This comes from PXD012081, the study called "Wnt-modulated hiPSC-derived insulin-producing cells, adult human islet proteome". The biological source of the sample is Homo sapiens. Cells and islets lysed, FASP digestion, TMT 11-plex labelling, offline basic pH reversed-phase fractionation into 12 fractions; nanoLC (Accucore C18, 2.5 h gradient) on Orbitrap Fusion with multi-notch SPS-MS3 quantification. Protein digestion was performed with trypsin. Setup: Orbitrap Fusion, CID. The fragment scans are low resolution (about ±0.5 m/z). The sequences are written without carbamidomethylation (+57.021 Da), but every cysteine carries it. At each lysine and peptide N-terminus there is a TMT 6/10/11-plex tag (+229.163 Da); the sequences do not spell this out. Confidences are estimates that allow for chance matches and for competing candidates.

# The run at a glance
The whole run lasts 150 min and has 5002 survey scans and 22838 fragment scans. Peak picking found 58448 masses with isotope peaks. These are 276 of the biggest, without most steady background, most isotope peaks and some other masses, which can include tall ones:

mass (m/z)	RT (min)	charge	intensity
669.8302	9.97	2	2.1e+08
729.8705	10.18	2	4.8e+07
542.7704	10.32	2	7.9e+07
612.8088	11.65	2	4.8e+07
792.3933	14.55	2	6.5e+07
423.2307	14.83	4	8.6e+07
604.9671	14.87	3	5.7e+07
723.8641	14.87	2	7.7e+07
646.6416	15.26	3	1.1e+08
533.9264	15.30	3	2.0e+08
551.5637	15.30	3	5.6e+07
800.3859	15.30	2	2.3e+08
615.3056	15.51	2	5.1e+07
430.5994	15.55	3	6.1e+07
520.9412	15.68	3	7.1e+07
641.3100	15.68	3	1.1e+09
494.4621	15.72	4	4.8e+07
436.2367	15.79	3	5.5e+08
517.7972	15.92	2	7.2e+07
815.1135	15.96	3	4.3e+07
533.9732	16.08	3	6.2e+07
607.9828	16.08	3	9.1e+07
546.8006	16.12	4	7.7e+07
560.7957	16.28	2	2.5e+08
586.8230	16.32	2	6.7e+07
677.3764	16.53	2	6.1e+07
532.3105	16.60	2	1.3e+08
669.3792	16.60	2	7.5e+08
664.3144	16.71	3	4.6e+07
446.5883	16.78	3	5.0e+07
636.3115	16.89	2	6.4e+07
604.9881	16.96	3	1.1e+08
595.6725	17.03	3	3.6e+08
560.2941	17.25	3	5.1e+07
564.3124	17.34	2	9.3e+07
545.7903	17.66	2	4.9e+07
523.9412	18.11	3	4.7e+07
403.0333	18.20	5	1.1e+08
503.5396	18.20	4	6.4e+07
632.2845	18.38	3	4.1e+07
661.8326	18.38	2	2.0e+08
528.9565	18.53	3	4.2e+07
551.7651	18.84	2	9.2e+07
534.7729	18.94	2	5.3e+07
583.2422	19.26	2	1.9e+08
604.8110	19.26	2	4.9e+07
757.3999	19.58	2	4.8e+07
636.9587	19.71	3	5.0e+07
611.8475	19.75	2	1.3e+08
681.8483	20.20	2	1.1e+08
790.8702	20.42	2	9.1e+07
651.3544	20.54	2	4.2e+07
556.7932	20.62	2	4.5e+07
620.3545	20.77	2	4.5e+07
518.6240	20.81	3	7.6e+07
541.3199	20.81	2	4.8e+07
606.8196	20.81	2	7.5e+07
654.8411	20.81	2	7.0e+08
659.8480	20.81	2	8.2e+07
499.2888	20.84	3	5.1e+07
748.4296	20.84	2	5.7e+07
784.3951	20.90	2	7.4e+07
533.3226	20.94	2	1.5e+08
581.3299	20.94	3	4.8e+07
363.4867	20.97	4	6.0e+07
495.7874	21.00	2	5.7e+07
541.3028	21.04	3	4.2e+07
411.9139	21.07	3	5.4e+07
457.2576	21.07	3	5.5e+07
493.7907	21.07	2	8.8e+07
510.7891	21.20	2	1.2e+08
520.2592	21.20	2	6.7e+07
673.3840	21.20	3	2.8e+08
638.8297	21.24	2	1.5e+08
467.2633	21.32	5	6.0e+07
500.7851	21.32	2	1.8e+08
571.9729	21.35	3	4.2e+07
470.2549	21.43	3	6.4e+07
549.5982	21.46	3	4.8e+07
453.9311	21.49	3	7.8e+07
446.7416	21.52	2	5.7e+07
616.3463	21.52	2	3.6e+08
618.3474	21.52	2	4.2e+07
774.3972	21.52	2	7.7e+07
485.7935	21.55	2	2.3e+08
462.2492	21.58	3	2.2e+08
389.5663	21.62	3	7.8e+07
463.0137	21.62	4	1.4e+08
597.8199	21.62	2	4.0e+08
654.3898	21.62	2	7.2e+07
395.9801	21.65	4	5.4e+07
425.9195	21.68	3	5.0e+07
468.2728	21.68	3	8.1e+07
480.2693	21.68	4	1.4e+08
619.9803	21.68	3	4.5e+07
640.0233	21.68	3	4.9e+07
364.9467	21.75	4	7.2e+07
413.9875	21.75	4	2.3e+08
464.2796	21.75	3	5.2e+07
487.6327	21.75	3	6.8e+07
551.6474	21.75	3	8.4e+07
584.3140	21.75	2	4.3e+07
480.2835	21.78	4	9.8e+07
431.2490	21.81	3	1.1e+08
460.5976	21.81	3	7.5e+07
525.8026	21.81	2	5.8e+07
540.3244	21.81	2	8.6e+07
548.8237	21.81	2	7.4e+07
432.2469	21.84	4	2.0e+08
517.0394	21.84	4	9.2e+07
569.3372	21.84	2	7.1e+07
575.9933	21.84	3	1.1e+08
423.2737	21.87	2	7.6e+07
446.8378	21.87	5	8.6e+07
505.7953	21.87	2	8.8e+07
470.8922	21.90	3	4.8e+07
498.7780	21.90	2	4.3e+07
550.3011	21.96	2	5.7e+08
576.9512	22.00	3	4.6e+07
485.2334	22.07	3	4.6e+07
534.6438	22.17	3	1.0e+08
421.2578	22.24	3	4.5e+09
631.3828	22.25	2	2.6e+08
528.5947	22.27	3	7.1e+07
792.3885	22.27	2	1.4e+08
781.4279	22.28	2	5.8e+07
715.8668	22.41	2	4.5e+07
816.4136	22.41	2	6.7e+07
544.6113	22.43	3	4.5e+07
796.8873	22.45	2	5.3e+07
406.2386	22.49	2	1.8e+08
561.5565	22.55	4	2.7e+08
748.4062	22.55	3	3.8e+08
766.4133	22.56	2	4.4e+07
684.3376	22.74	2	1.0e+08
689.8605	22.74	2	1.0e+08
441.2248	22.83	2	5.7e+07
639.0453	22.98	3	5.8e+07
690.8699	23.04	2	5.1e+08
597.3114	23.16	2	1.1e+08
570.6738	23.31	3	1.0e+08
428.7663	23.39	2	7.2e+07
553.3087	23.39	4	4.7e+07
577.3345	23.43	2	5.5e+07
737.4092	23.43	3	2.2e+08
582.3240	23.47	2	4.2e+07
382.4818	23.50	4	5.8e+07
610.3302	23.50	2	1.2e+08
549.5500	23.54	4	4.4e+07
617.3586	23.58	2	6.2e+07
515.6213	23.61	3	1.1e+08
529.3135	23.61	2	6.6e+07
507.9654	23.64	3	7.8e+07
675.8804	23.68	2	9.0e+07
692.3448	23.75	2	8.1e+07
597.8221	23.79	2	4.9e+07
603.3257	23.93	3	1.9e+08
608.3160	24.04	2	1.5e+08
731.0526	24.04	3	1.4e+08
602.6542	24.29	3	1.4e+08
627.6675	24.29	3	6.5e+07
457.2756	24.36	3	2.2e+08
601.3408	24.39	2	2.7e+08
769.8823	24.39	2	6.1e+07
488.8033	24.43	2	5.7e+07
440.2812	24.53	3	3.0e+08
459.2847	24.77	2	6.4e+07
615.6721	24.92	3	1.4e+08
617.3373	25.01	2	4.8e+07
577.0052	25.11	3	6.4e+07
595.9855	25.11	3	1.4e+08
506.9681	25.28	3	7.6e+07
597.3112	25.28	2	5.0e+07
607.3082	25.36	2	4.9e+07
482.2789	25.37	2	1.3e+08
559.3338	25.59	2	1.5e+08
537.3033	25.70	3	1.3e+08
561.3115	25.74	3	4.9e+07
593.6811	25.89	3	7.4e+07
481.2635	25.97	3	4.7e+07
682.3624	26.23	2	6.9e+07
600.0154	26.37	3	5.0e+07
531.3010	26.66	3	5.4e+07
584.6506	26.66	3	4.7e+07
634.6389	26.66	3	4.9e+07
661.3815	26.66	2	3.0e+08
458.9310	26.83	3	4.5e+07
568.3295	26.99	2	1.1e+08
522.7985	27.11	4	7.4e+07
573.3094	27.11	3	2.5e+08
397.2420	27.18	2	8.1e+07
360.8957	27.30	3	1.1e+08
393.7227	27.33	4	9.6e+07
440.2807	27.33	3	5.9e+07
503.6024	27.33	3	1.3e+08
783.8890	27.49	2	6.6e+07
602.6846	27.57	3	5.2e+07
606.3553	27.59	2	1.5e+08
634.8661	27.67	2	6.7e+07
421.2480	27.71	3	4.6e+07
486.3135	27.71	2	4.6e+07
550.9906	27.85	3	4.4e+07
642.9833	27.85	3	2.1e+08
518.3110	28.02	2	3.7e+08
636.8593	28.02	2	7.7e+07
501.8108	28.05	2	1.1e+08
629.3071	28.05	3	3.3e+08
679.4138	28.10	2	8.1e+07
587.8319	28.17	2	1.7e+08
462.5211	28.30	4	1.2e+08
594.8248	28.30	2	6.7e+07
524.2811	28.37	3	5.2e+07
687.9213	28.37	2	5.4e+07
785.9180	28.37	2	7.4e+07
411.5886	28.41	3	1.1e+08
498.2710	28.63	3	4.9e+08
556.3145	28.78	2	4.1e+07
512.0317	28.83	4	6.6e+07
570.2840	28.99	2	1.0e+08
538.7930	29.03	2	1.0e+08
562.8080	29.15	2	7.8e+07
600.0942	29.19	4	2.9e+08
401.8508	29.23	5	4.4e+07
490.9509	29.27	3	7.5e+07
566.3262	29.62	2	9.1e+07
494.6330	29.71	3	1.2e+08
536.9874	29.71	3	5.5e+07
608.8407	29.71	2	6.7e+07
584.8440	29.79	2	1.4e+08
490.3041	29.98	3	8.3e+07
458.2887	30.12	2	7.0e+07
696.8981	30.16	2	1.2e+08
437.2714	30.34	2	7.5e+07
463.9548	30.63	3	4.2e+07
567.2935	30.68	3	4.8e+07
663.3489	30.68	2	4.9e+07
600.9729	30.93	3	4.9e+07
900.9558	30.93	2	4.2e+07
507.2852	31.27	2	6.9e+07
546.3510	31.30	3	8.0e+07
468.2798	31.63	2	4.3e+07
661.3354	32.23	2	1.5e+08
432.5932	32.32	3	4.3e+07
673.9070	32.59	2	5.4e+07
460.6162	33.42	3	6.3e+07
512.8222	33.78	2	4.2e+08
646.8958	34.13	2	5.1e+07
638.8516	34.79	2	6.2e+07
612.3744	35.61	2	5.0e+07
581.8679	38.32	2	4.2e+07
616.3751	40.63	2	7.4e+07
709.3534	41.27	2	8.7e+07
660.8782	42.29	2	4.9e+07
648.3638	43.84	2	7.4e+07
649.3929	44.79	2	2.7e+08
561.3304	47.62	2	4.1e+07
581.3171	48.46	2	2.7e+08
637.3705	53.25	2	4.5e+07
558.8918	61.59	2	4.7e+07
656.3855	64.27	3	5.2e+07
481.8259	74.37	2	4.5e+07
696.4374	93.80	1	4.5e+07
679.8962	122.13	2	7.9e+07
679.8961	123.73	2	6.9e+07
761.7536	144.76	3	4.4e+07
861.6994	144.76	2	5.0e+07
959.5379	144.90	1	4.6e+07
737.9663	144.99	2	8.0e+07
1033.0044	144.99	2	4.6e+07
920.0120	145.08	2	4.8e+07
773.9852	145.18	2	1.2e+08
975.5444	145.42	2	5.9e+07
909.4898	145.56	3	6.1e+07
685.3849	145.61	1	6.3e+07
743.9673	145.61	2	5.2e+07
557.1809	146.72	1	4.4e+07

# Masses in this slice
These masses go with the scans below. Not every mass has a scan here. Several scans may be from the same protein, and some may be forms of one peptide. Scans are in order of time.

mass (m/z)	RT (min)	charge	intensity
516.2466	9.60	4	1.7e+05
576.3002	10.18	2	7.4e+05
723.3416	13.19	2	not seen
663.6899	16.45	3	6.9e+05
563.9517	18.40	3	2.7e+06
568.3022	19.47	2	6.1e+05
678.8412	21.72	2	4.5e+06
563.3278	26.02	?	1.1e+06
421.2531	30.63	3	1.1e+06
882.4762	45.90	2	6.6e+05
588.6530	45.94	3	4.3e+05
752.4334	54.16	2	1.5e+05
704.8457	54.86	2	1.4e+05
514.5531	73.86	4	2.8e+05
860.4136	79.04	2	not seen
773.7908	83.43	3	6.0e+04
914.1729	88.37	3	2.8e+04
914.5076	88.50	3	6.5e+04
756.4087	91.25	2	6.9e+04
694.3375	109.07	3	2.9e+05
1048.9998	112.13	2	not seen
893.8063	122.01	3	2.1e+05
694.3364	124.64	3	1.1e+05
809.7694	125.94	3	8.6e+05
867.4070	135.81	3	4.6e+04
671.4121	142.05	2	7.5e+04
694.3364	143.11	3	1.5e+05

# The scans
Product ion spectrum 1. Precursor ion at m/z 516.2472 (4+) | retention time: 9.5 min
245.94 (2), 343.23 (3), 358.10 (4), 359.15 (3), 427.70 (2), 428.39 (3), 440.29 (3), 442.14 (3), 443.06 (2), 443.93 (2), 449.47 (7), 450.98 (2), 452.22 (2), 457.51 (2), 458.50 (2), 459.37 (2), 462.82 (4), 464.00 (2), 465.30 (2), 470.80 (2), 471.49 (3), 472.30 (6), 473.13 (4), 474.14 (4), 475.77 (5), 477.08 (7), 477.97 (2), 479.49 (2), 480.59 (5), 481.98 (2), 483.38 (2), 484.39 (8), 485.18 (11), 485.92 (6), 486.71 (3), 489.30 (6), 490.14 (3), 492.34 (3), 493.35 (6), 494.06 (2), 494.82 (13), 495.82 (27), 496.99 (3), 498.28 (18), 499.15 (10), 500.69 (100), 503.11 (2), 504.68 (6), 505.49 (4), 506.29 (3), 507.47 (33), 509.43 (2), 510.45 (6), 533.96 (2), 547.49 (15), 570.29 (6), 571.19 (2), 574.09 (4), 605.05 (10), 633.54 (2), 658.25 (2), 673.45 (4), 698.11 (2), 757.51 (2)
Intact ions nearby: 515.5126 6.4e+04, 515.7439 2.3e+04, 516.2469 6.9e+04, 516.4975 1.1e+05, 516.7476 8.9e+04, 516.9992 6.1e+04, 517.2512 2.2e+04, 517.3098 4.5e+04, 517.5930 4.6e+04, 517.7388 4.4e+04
Rank 1: RGGTM(ox)ETDDHM(ox)GGIPAR 95%
Source protein: Putative PIP5K1A and PSMD4-like protein (PIPSL, A2A3N6) (or a close relative)
Peaks accounted for:
y3	343.23
y6	570.29
y9(2+)	485.18
b8(2+)	547.49
b9(2+)	605.05
b11(3+)	498.28
a3	472.30
y6+i	571.19

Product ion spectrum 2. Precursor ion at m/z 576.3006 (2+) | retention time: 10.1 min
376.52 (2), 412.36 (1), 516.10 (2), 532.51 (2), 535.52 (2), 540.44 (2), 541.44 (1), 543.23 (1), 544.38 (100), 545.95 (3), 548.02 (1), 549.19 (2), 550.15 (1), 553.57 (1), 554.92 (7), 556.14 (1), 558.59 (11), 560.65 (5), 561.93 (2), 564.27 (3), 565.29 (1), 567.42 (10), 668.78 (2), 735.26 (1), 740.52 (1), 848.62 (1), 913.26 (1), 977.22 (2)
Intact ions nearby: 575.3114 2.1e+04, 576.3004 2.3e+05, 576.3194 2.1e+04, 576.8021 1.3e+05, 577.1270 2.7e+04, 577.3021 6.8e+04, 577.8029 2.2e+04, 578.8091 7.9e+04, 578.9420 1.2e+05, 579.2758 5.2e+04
Rank 1: TM(ox)QEIER 85%; else other 15%
Source protein: Histone-lysine N-methyltransferase SETDB1 (SETDB1, Q15047)
Peaks accounted for:
y4	545.95
prec-18(2+)	567.42

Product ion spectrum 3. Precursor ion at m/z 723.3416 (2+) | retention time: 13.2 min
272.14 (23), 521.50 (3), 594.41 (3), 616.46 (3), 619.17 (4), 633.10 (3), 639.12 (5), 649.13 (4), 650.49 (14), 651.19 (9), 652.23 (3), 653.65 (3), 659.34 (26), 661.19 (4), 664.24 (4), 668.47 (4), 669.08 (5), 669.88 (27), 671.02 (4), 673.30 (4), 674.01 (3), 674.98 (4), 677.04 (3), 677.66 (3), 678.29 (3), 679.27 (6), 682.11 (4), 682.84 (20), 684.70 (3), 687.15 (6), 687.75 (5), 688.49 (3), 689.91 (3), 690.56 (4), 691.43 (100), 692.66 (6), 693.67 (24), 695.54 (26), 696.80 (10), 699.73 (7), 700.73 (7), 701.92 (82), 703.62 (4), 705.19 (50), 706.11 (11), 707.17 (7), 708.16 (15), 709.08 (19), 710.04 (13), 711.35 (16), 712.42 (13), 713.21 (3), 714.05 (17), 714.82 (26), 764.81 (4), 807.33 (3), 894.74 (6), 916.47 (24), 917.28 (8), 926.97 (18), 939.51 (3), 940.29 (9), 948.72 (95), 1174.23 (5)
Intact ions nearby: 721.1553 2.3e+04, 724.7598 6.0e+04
Rank 1: not identified

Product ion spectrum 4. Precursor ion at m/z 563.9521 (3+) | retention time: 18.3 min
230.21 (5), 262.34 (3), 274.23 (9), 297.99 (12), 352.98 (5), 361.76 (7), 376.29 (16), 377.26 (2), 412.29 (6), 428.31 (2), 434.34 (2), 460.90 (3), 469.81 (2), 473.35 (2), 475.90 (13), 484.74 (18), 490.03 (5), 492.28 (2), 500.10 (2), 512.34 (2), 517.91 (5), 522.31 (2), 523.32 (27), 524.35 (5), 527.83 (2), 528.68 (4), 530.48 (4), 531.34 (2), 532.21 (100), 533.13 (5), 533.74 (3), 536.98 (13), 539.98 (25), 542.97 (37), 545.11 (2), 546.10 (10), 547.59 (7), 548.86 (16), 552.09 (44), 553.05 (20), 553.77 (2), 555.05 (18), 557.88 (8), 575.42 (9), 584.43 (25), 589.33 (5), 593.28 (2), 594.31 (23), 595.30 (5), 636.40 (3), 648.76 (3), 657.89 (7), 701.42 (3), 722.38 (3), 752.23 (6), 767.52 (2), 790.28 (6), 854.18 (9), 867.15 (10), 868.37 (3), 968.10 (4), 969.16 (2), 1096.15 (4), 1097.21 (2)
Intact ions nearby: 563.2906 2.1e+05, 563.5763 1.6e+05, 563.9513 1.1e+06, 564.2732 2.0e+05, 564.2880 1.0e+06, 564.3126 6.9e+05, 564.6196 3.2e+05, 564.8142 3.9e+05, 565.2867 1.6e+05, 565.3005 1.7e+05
Rank 1: TEEYDTQAM(ox)K 99%
Source protein: Lipid scramblase CLPTM1L (CLPTM1L, Q96KA5)
Peaks accounted for:
y1	376.29
y2	523.32
y2(2+)	262.34
y3	594.31
y3(2+)	297.99
y4	722.38
y4(2+)	361.76
y5(2+)	412.29
b3	589.33
b4	752.23
b5	867.15
b6(2+)	484.74
b7(2+)	548.86
b8(2+)	584.43
b9(2+)	657.89
b6-18(2+)	475.90
b7-18(2+)	539.98
b8-18(2+)	575.42
y1+i	377.26
y2+i	524.35
y3+i	595.30

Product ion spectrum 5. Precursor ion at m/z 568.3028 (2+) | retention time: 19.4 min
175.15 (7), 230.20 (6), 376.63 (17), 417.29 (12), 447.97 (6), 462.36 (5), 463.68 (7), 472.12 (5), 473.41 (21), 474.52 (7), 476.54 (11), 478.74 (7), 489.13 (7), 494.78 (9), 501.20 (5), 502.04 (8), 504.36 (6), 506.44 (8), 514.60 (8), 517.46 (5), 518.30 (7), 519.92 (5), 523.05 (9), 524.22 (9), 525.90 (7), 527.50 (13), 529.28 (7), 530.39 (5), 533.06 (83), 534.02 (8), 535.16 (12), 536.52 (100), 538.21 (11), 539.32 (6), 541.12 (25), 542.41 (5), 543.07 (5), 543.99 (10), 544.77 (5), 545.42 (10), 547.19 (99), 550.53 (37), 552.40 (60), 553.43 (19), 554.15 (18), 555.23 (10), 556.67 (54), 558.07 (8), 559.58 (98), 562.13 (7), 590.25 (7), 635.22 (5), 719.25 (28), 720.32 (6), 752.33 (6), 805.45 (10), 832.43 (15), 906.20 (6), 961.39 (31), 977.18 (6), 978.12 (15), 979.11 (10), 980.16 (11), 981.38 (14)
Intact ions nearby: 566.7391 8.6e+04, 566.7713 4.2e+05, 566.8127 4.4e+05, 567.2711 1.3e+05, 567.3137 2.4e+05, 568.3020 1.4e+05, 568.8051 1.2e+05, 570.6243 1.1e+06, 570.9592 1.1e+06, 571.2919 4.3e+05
Rank 1: TMQEIER 95%
Source protein: Histone-lysine N-methyltransferase SETDB1 (SETDB1, Q15047)
Peaks accounted for:
y1	175.15
y3	417.29
y6	805.45
b2	462.36
b3	590.25
b4	719.25
b5	832.43
b6	961.39
y4-17	529.28
a3	562.13
prec-18(2+)	559.58
b4+i	720.32

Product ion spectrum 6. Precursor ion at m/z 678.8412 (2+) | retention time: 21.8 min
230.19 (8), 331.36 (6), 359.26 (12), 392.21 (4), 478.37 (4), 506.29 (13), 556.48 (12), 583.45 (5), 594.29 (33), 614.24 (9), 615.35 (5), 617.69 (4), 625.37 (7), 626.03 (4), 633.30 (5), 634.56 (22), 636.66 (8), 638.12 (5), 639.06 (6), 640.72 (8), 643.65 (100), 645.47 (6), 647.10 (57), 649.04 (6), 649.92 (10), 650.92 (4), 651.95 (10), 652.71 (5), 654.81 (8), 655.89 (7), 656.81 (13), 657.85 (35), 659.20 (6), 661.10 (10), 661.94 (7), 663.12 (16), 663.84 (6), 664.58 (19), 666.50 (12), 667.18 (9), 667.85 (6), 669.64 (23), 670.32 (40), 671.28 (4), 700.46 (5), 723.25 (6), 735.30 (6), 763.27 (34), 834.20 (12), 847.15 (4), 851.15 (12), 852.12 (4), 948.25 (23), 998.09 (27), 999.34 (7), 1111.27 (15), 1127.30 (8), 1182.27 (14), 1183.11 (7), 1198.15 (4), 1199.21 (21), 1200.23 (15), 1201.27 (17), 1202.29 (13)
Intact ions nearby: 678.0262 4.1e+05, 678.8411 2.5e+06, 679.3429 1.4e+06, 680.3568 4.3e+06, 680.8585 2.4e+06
Rank 1: EFQEANYAR 99%
Source protein: Polyhomeotic-like protein 1 (PHC1, P78364)
Peaks accounted for:
y5	594.29
y6	723.25
y7	851.15
y8	998.09
b1	359.26
b2	506.29
b4	763.27
b5	834.20
b6	948.25
b7	1111.27
b8	1182.27
prec-18(2+)	669.64
y7+i	852.12
b8+i	1183.11

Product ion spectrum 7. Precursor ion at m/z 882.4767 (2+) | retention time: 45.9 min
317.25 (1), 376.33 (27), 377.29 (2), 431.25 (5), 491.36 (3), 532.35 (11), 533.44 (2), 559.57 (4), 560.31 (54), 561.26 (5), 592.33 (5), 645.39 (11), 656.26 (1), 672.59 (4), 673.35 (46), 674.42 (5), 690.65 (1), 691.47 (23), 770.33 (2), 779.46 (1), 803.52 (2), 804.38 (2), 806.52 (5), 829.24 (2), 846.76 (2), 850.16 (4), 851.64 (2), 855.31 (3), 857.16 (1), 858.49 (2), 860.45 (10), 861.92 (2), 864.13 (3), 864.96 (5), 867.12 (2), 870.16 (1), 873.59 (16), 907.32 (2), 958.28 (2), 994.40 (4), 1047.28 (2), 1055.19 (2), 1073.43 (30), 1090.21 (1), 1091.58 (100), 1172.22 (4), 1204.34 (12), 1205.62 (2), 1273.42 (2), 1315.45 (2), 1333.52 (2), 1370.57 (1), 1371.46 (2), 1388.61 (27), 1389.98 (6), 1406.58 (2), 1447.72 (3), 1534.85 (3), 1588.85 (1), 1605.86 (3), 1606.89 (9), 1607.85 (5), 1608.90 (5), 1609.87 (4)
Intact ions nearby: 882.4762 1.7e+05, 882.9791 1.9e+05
Rank 1: SNEIPSTDVTDK 99%
Source protein: BDNF/NT-3 growth factors receptor (NTRK2, Q16620)
Peaks accounted for:
y1	376.33
y2	491.36
y3	592.33
y4	691.47
y5	806.52
y6	907.32
y7	994.40
y8	1091.58
y9	1204.34
y11	1447.72
b2	431.25
b3	560.31
b4	673.35
b8	1073.43
b11	1388.61
a3	532.35
a4	645.39
prec-18(2+)	873.59
y1+i	377.29
b3+i	561.26

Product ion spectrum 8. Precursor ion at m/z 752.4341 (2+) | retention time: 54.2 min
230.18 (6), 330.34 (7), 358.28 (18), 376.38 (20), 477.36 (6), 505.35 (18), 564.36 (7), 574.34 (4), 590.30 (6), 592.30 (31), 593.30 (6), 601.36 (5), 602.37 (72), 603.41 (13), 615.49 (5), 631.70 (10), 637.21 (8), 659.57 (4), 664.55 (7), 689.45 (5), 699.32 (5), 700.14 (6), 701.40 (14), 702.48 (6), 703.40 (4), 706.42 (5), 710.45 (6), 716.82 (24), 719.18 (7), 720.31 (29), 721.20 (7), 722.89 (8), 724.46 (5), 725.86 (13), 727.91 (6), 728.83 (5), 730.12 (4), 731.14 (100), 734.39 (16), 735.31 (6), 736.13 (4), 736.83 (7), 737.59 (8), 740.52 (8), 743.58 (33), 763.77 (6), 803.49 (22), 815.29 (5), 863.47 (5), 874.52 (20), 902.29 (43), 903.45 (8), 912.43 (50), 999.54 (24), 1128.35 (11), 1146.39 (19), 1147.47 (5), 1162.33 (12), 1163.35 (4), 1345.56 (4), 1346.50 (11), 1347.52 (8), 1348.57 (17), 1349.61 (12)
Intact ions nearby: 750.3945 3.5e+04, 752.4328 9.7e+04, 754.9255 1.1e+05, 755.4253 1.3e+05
Rank 1: QFSPNVPEK 99%
Source protein: Indian hedgehog protein (IHH, Q14623)
Peaks accounted for:
y1	376.38
y3	602.37
y4	701.40
y6	912.43
y8	1146.39
b1	358.28
b3	592.30
b4	689.45
b5	803.49
b6	902.29
b8	1128.35
b3-18	574.34
a1	330.34
a2	477.36
a3	564.36
a6	874.52
y2 or b2	505.35
y7 or b7	999.54
prec-18(2+)	743.58
b3+i	593.30
y3+i	603.41
y4+i	702.48
b6+i	903.45
y8+i	1147.47

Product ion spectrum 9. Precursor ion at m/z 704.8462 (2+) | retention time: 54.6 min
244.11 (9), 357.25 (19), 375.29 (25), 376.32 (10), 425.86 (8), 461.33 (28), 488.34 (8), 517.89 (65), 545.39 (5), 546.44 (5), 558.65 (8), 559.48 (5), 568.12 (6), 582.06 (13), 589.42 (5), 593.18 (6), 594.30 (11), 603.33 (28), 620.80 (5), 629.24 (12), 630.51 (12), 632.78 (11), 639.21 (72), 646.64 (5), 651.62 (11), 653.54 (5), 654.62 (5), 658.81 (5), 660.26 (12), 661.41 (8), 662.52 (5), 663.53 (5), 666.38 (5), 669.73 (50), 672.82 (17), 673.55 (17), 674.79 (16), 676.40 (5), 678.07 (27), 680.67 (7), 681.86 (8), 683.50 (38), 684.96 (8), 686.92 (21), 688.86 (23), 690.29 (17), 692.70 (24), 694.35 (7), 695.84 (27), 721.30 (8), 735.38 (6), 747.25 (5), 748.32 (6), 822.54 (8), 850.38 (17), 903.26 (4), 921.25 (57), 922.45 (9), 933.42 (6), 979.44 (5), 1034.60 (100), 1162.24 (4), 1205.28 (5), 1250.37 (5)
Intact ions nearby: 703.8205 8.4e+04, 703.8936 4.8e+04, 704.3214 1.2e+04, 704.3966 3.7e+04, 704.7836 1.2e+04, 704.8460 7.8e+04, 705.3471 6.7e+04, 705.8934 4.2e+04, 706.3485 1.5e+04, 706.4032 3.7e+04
Rank 1: M(ox)TDQEAIQDL 99%
Source protein: Nucleophosmin (NPM1, P06748)
Peaks accounted for:
y3	375.29
y4	488.34
b3	593.18
b4	721.30
b5	850.38
b6	921.25
b7	1034.60
y3-18	357.25
prec-18(2+)	695.84

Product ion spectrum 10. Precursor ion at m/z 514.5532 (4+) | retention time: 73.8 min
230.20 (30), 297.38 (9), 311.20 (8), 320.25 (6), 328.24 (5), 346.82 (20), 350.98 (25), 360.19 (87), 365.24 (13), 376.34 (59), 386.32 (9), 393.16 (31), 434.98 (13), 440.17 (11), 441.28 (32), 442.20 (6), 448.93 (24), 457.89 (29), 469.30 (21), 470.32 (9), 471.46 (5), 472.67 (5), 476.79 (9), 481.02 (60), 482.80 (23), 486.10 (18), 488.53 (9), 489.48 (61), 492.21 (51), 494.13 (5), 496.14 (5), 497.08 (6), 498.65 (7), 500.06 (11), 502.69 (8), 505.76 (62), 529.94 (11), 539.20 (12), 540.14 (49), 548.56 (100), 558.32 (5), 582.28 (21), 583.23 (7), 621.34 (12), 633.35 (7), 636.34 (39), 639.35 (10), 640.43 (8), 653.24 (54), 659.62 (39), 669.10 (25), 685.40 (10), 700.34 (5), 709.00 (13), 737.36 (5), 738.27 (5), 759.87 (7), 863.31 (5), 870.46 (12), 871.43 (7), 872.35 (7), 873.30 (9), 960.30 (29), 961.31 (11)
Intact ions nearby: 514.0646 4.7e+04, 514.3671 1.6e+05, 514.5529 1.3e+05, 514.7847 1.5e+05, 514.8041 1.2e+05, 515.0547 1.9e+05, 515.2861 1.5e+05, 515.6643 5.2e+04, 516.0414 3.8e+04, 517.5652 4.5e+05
Rank 1: GPGPTVKPSGHLFFR 99%
Source protein: BRO1 domain-containing protein BROX (BROX, Q5VW32)
Peaks accounted for:
y3	469.30
y4	582.28
y5(2+)	360.19
y7	863.31
y8	960.30
y8(2+)	481.02
y9(2+)	659.62
y9(3+)	440.17
y10(2+)	709.00
b3	441.28
b5	639.35
b7(2+)	548.56
b10(2+)	669.10
b11(2+)	737.36
b11(3+)	492.21
b12(3+)	529.94
b5-18	621.34
y12(3+) or b7-18(2+)	539.20
b3+i	442.20
y3+i	470.32
y4+i	583.23
y8+i	961.31

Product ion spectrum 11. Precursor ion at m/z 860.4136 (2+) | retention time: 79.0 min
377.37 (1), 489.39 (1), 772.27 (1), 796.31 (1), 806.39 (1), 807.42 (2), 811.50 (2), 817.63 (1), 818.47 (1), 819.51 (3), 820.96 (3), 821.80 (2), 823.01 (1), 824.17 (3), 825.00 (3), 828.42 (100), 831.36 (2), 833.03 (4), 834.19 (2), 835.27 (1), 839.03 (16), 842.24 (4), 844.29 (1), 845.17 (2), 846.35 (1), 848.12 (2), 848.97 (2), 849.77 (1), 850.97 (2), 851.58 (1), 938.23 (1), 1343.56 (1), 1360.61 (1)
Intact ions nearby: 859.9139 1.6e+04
Rank 1: no confident match

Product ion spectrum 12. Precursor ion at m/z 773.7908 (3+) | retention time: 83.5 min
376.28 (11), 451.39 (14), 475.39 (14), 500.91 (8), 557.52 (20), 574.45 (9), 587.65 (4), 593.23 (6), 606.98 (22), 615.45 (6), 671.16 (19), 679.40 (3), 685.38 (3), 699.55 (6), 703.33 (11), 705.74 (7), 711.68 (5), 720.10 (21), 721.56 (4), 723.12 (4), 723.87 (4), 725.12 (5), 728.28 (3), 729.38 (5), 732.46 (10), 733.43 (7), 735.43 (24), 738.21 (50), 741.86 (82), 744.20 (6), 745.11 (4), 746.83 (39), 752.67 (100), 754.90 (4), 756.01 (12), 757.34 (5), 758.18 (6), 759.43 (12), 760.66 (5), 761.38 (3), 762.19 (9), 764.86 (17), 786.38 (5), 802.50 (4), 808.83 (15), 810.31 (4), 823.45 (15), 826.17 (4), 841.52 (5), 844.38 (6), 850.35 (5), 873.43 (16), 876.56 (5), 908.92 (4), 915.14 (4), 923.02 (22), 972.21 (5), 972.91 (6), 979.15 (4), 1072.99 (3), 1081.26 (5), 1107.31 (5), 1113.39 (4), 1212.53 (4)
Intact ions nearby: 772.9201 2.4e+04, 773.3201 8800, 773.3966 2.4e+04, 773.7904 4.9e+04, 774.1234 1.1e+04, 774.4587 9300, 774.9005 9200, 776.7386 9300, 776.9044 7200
Rank 1: KAQDVLVQEM(ox)EVVK 99%
Source protein: Cell division cycle 5-like protein (CDC5L, Q99459)
Peaks accounted for:
y1	376.28
y2	475.39
y3	574.45
y4	703.33
b1	587.65
b4(2+)	451.39
b7(2+)	606.98
b8(2+)	671.16
b9(2+)	735.43
b10(2+)	808.83
b11(2+)	873.43
b12(2+)	923.02
b6(2+) or y3-17	557.52

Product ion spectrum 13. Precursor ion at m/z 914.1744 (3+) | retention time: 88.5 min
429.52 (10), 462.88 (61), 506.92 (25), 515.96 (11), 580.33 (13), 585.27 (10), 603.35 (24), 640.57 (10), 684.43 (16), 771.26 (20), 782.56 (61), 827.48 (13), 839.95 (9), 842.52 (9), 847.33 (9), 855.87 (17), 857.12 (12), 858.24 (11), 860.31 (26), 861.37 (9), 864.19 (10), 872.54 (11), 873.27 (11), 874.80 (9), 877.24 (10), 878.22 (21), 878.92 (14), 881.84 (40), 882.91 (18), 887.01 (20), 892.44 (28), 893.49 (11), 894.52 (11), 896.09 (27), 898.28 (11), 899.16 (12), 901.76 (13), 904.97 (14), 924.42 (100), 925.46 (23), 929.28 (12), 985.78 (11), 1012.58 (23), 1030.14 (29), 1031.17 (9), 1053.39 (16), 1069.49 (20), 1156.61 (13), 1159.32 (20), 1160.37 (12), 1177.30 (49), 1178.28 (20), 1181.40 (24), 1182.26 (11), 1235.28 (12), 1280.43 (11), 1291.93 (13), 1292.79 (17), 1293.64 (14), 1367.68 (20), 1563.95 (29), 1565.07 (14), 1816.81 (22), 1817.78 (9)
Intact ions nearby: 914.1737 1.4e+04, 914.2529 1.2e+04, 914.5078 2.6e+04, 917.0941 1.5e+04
Rank 1: AQSSPASATFPVSVQEPPTKPR 99%
Source protein: Histone deacetylase 4 (HDAC4, P56524)
Peaks accounted for:
y5	827.48
y6	924.42
y6(2+)	462.88
y7	1053.39
y8	1181.40
y9	1280.43
y10	1367.68
y10(2+)	684.43
y12	1563.95
y12(2+)	782.56
y13(2+)	855.87
y16(2+)	985.78
y18(2+)	1069.49
y20(2+)	1156.61
b4	603.35
b6	771.26
b8	929.28
b10	1177.30
b16	1816.81
b20(2+)	1235.28
b4-18	585.27
y6+i	925.46
b10+i	1178.28
y8+i	1182.26
y12+i	1565.07
b16+i	1817.78

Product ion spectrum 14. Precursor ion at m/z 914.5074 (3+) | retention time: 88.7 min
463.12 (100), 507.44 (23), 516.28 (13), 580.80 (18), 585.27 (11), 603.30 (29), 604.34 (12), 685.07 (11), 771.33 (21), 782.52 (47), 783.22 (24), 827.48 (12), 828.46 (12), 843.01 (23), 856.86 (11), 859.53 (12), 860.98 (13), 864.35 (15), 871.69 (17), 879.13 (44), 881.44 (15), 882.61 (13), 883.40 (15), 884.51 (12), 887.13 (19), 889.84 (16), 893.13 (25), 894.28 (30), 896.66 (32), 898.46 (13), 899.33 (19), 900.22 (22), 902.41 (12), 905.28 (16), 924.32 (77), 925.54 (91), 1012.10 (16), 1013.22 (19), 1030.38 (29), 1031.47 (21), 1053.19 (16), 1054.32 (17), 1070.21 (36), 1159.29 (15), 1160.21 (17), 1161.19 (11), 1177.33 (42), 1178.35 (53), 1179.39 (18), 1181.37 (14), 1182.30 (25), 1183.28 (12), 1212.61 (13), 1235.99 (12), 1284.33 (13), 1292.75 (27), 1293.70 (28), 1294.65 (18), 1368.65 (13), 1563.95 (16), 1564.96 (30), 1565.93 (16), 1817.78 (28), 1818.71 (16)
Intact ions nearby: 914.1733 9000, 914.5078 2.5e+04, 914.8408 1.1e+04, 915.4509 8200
Rank 1: none found

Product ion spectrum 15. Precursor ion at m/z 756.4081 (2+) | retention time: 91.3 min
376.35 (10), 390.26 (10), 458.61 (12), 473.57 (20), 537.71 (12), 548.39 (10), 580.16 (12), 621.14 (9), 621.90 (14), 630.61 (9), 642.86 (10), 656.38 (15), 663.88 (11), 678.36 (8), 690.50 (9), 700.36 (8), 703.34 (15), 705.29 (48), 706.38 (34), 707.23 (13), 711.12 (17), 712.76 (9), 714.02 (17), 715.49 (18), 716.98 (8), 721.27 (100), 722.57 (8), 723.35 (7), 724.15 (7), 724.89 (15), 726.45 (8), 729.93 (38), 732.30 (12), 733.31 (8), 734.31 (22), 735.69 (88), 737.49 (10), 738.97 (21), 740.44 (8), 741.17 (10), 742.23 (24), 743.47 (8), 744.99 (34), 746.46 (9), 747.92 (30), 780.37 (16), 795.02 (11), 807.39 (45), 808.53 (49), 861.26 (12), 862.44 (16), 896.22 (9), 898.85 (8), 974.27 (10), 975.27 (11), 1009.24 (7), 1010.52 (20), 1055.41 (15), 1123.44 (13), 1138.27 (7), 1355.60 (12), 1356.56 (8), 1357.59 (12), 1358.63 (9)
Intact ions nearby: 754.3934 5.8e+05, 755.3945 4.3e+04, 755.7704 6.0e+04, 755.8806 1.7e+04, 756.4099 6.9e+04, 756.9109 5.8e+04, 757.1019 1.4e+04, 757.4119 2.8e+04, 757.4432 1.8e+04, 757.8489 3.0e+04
Rank 1: CISDGVIYSIR 90%
Source protein: DIS3-like exonuclease 1 (DIS3L, Q8TF46)
Peaks accounted for:
y7	807.39
b1	390.26
b4	705.29
b6	861.26

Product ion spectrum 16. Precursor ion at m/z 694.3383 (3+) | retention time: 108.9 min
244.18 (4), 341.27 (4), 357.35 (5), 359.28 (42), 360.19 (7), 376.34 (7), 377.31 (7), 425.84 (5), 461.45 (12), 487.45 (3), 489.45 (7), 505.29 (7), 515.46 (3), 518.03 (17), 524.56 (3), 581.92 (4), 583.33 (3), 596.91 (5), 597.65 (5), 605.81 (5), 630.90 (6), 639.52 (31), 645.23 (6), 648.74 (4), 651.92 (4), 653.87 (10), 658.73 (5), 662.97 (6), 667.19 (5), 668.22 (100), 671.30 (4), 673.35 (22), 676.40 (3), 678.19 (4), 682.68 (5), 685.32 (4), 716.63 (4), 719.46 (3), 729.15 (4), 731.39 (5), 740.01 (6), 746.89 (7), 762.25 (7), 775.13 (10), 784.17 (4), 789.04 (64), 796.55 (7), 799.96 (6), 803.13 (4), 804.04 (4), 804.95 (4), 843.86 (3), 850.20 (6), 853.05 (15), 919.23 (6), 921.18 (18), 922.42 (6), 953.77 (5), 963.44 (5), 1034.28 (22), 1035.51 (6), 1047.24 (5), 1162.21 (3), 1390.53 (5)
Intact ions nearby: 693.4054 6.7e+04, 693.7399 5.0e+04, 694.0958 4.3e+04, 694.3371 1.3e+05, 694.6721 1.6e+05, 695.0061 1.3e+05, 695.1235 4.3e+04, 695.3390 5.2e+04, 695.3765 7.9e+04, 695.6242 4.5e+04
Rank 1: M(ox)TDQEAIQDLWQW(ox)R 40%; else other 60%
Source protein: Nucleophosmin (NPM1, P06748), if the peptide is right
Peaks accounted for:
y3	505.29
y6	919.23
b5	850.20
b6	921.18
b6(2+)	461.45
b7	1034.28
b7(2+)	518.03
b8(2+)	581.92
b9(2+)	639.52
b10	1390.53
b11(2+)	789.04
y2-18	359.28
y4-18	673.35
y13(2+) or b12(2+)	853.05

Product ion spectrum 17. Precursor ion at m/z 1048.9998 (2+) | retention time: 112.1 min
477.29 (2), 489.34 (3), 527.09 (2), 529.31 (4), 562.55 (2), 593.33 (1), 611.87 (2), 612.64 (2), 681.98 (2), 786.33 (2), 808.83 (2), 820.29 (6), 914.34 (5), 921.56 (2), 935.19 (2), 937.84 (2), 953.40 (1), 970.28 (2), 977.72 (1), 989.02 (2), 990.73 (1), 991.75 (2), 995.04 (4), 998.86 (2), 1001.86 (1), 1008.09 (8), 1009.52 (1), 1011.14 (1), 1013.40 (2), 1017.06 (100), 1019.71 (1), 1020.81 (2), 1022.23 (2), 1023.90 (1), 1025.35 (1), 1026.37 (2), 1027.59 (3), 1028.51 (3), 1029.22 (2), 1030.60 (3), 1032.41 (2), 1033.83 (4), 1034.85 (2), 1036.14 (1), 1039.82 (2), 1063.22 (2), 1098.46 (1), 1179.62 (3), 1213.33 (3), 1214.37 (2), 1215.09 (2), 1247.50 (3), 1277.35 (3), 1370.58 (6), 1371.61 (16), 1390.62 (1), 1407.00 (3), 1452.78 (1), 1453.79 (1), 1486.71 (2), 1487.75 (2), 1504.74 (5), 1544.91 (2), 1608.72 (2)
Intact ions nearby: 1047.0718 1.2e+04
Rank 1: M(ox)TDQEAIQDLW(diox)QWR 85%; else other 15%
Source protein: Nucleophosmin (NPM1, P06748)
Peaks accounted for:
y3	489.34
y5	820.29
y7	1063.22
y9	1247.50
y11	1504.74
b9	1277.35
b11	1608.72
prec-18(2+)	1039.82

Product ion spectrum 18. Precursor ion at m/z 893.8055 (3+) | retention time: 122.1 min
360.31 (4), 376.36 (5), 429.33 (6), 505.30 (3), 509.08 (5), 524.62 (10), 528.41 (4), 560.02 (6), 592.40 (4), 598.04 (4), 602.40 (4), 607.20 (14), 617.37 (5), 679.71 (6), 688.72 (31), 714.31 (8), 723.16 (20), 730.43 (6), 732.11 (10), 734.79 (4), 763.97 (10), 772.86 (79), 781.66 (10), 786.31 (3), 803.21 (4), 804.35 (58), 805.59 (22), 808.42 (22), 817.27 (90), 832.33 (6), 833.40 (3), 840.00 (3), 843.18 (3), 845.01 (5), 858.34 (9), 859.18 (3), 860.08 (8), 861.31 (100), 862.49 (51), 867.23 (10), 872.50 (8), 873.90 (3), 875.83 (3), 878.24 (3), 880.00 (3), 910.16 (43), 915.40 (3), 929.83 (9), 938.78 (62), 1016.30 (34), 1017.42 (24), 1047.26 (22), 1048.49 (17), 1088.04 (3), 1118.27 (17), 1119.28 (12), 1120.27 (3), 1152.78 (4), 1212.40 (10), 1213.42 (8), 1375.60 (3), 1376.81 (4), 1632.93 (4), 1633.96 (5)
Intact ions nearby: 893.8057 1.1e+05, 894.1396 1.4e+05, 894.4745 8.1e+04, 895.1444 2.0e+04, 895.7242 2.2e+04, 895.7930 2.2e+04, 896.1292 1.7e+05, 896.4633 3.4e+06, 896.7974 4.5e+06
Rank 1: STLAQQGTPVYSVAWGPDSEK 99%
Source protein: Intraflagellar transport protein 80 homolog (IFT80, Q9P2H3)
Peaks accounted for:
y5	804.35
y6	861.31
y7	1047.26
y7(2+)	524.62
y8	1118.27
y13(2+)	832.33
b6	858.34
b7	915.40
b8	1016.30
b10	1212.40
b10(2+)	607.20
b11	1375.60
b11(2+)	688.72
b12(2+)	732.11
b13(2+)	781.66
b14(2+)	817.27
b15(2+)	910.16
b16(2+)	938.78
b19(2+)	1088.04
y5-18	786.31
y6-18	843.18
y14-18(2+)	873.90
b12-18(2+) or b12-17(2+)	723.16
b16-18(2+) or b16-17(2+)	929.83
b6+i	859.18
y6+i	862.49
b8+i	1017.42
y8+i	1119.28
b10+i	1213.42

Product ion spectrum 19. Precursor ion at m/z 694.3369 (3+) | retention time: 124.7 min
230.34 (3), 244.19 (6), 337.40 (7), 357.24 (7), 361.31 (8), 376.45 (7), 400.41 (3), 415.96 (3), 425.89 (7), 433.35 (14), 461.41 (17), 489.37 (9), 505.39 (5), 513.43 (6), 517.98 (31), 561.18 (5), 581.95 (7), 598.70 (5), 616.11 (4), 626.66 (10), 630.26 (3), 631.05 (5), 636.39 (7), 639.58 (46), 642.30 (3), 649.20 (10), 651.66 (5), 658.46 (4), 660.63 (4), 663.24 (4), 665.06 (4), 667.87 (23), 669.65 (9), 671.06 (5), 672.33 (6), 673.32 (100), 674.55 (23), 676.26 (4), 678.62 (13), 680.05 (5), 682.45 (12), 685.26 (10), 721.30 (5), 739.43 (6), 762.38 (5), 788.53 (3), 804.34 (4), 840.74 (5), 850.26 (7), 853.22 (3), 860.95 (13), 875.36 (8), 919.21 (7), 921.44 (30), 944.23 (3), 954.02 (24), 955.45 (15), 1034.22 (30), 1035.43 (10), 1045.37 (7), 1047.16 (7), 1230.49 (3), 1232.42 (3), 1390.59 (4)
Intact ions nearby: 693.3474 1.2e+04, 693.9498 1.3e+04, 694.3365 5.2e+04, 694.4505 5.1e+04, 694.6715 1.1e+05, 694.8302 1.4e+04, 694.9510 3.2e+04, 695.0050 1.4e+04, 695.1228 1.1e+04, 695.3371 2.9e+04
Compared with scan 9, the neutral mass is about 672.31 Da heavier. The peaks in common include scan 9's b4, b5, b6 and b7.
Rank 1: M(ox)TDQEAIQDLW(ox)QWR 65%; else M(ox)TDQEAIQDLWQW(ox)R 5%; else other 30%
The peaks do not settle the modification site.
Source protein: Nucleophosmin (NPM1, P06748), if the peptide is right
Peaks accounted for under the best match:
y2	361.31
y3	489.37
y5	804.34
y13(2+)	853.22
b4	721.30
b5	850.26
b6	921.44
b6(2+)	461.41
b7	1034.22
b7(2+)	517.98
b8(2+)	581.95
b9(2+)	639.58
b10	1390.59
b12(2+)	860.95
b13(2+)	954.02
y4-18	673.32

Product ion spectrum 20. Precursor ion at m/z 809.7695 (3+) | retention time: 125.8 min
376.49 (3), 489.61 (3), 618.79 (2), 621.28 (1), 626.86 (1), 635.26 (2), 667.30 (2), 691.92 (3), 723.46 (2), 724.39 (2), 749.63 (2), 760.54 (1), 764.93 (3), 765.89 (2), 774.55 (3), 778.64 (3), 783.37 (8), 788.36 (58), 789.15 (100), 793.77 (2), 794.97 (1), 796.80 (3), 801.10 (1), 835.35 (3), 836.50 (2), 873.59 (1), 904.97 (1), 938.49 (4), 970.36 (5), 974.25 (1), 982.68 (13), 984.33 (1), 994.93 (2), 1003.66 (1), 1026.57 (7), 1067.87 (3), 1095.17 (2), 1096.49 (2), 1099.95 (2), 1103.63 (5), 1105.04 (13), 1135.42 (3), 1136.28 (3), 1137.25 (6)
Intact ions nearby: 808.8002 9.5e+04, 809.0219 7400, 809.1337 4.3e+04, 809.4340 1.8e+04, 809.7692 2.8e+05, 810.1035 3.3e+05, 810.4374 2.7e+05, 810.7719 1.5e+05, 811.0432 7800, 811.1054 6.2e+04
Rank 1: M(ox)SPLRPQNYLFGCELK 60%; else MSP(ox)LRPQNYLFGCELK 10%; else MSPLRP(ox)QNYLFGCELK 10%; else other 20%
The peaks do not settle the modification site.
Source protein: Nucleophosmin (NPM1, P06748), if the peptide is right
Peaks accounted for under the best match:
y1	376.49
y2	489.61
y4	778.64
y6	982.68
b10(2+)	723.46
b14(2+)	970.36
b11-18(2+)	788.36

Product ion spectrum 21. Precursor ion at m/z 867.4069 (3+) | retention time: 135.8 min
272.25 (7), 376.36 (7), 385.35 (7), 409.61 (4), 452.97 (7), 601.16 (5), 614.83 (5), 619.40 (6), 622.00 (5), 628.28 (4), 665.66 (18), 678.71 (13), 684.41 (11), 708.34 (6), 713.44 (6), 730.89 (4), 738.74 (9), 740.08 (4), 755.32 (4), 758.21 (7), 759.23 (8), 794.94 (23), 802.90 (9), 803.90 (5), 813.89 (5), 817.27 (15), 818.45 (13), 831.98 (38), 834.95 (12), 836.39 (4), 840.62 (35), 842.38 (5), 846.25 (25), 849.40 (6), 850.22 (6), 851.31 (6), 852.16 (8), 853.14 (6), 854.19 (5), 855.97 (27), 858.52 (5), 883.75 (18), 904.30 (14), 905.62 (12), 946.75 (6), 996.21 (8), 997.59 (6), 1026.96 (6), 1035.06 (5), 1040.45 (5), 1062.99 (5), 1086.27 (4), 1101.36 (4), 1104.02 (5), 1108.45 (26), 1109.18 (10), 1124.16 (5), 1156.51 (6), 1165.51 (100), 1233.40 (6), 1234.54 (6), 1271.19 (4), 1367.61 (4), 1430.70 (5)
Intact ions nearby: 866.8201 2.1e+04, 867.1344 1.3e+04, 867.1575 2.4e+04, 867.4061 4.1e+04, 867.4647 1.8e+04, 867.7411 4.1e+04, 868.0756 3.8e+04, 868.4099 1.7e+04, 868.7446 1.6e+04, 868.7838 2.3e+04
Rank 1: HDCILFANEFQQCCYLPR 99%
Source protein: DIS3-like exonuclease 1 (DIS3L, Q8TF46)
Peaks accounted for:
y2	272.25
y3	385.35
y5	708.34
b4	755.32
b9(2+)	665.66
b10(2+)	738.74
b11(2+)	802.90
b14(2+)	1026.96
b16(2+)	1165.51
b6-18	997.59
a5	840.62
b15(2+) or y17-18(2+)	1108.45

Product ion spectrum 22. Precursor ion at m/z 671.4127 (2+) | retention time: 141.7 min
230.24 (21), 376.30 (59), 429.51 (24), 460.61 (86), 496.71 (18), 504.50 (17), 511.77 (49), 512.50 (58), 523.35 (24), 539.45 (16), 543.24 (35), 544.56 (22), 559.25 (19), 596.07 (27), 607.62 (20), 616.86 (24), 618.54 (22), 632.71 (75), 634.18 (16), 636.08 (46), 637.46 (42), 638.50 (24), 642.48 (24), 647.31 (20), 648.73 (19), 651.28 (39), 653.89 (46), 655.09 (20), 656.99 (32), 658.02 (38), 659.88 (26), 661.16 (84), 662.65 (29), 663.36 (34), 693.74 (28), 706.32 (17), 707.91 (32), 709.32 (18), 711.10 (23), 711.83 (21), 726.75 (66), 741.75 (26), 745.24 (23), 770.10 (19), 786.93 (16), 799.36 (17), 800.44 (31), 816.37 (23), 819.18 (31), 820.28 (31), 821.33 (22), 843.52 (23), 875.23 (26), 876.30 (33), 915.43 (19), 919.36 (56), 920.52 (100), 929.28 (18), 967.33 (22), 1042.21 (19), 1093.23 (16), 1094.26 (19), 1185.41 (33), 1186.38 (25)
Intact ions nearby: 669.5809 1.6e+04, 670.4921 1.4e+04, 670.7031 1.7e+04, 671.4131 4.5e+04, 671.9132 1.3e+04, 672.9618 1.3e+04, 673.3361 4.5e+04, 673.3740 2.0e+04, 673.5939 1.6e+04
Rank 1: ALEYLFK 90%
Source protein: Dedicator of cytokinesis protein 3 (DOCK3, Q8IZD9)
Peaks accounted for:
y1	376.30
y2	523.35
y3	636.08
y4	799.36
b3	543.24
b4	706.32
b5	819.18

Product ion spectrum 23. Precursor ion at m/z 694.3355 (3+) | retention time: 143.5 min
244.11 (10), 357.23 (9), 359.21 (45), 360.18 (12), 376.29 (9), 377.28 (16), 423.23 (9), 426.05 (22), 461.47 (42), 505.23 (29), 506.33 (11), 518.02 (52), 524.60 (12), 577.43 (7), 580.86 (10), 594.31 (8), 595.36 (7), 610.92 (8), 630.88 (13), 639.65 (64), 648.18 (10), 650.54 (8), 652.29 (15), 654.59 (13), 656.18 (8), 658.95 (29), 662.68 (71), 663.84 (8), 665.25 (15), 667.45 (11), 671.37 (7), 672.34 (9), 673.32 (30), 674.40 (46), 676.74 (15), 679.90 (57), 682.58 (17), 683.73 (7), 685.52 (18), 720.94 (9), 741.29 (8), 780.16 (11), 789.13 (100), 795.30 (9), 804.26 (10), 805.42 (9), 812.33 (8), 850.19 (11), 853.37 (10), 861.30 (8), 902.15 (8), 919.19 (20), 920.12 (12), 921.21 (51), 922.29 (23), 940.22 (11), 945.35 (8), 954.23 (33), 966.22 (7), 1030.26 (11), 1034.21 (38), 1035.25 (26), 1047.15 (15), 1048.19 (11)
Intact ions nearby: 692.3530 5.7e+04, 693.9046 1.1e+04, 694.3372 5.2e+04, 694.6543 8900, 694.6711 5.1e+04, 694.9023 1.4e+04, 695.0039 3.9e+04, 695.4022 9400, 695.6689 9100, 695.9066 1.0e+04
Relative to scan 9, the neutral mass is about 672.31 Da heavier. Shared peaks include that scan's b5, b6 and b7. Moved by the same mass: scan 9's y3 to 1047.15 (y7 here).
Rank 1: M(ox)TDQEAIQDLWQW(ox)R 50%; else other 50%
Source protein: Nucleophosmin (NPM1, P06748), if the peptide is right
Peaks accounted for:
y3	505.23
y5	804.26
y6	919.19
y7	1047.15
y7(2+)	524.60
y8(2+)	580.86
b5	850.19
b6	921.21
b7	1034.21
b7(2+)	518.02
b9(2+)	639.65
b11(2+)	789.13
b13(2+)	954.23
y6-17	902.15
y3+i	506.33
y6+i	920.12
b6+i	922.29
b7+i	1035.25
y7+i	1048.19

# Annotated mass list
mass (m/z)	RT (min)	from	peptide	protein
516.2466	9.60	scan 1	RGGTM(ox)ETDDHM(ox)GGIPAR	PIPSL (or a close relative)
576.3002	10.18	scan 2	TM(ox)QEIER	SETDB1
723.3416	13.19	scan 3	no label	-
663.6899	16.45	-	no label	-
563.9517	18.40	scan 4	TEEYDTQAM(ox)K	CLPTM1L
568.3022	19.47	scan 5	TMQEIER	SETDB1
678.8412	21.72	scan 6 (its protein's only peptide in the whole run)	EFQEANYAR	PHC1 (rests on one peptide)
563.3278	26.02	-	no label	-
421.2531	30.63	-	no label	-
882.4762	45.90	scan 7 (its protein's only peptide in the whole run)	SNEIPSTDVTDK	NTRK2 (rests on one peptide)
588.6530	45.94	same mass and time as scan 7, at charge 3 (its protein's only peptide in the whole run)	SNEIPSTDVTDK	NTRK2 (rests on one peptide)
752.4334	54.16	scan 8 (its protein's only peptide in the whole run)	QFSPNVPEK	IHH (rests on one peptide)
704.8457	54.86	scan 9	M(ox)TDQEAIQDL	NPM1
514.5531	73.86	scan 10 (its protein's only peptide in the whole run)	GPGPTVKPSGHLFFR	BROX (rests on one peptide)
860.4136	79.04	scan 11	no label	-
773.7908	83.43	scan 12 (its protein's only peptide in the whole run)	KAQDVLVQEM(ox)EVVK	CDC5L (rests on one peptide)
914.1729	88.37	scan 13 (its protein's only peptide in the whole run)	AQSSPASATFPVSVQEPPTKPR	HDAC4 (rests on one peptide)
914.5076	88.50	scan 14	no label	-
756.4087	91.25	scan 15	CISDGVIYSIR	DIS3L
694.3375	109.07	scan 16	M(ox)TDQEAIQDLWQW(ox)R (only a guess)	NPM1, if the peptide is right
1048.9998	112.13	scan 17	M(ox)TDQEAIQDLW(diox)QWR	NPM1
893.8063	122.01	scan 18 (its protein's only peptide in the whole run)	STLAQQGTPVYSVAWGPDSEK	IFT80 (rests on one peptide)
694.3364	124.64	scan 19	M(ox)TDQEAIQDLW(ox)QWR (uncertain)	NPM1, if the peptide is right
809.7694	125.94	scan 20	M(ox)SPLRPQNYLFGCELK (uncertain)	NPM1, if the peptide is right
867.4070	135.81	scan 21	HDCILFANEFQQCCYLPR	DIS3L
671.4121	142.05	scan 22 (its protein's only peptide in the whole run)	ALEYLFK	DOCK3 (rests on one peptide)
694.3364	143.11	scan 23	M(ox)TDQEAIQDLWQW(ox)R (uncertain)	NPM1, if the peptide is right

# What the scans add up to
- Scans 9 and 17: 2 peptides of Nucleophosmin (NPM1, P06748). These scans cover residues 278-291 of its 294 residues. Scans 16, 19, 20 and 23 may belong here too.
- Scans 15 and 21: 2 peptides of DIS3-like exonuclease 1 (DIS3L, Q8TF46). These scans cover residues 112-129 and 874-884 of its 1054 residues.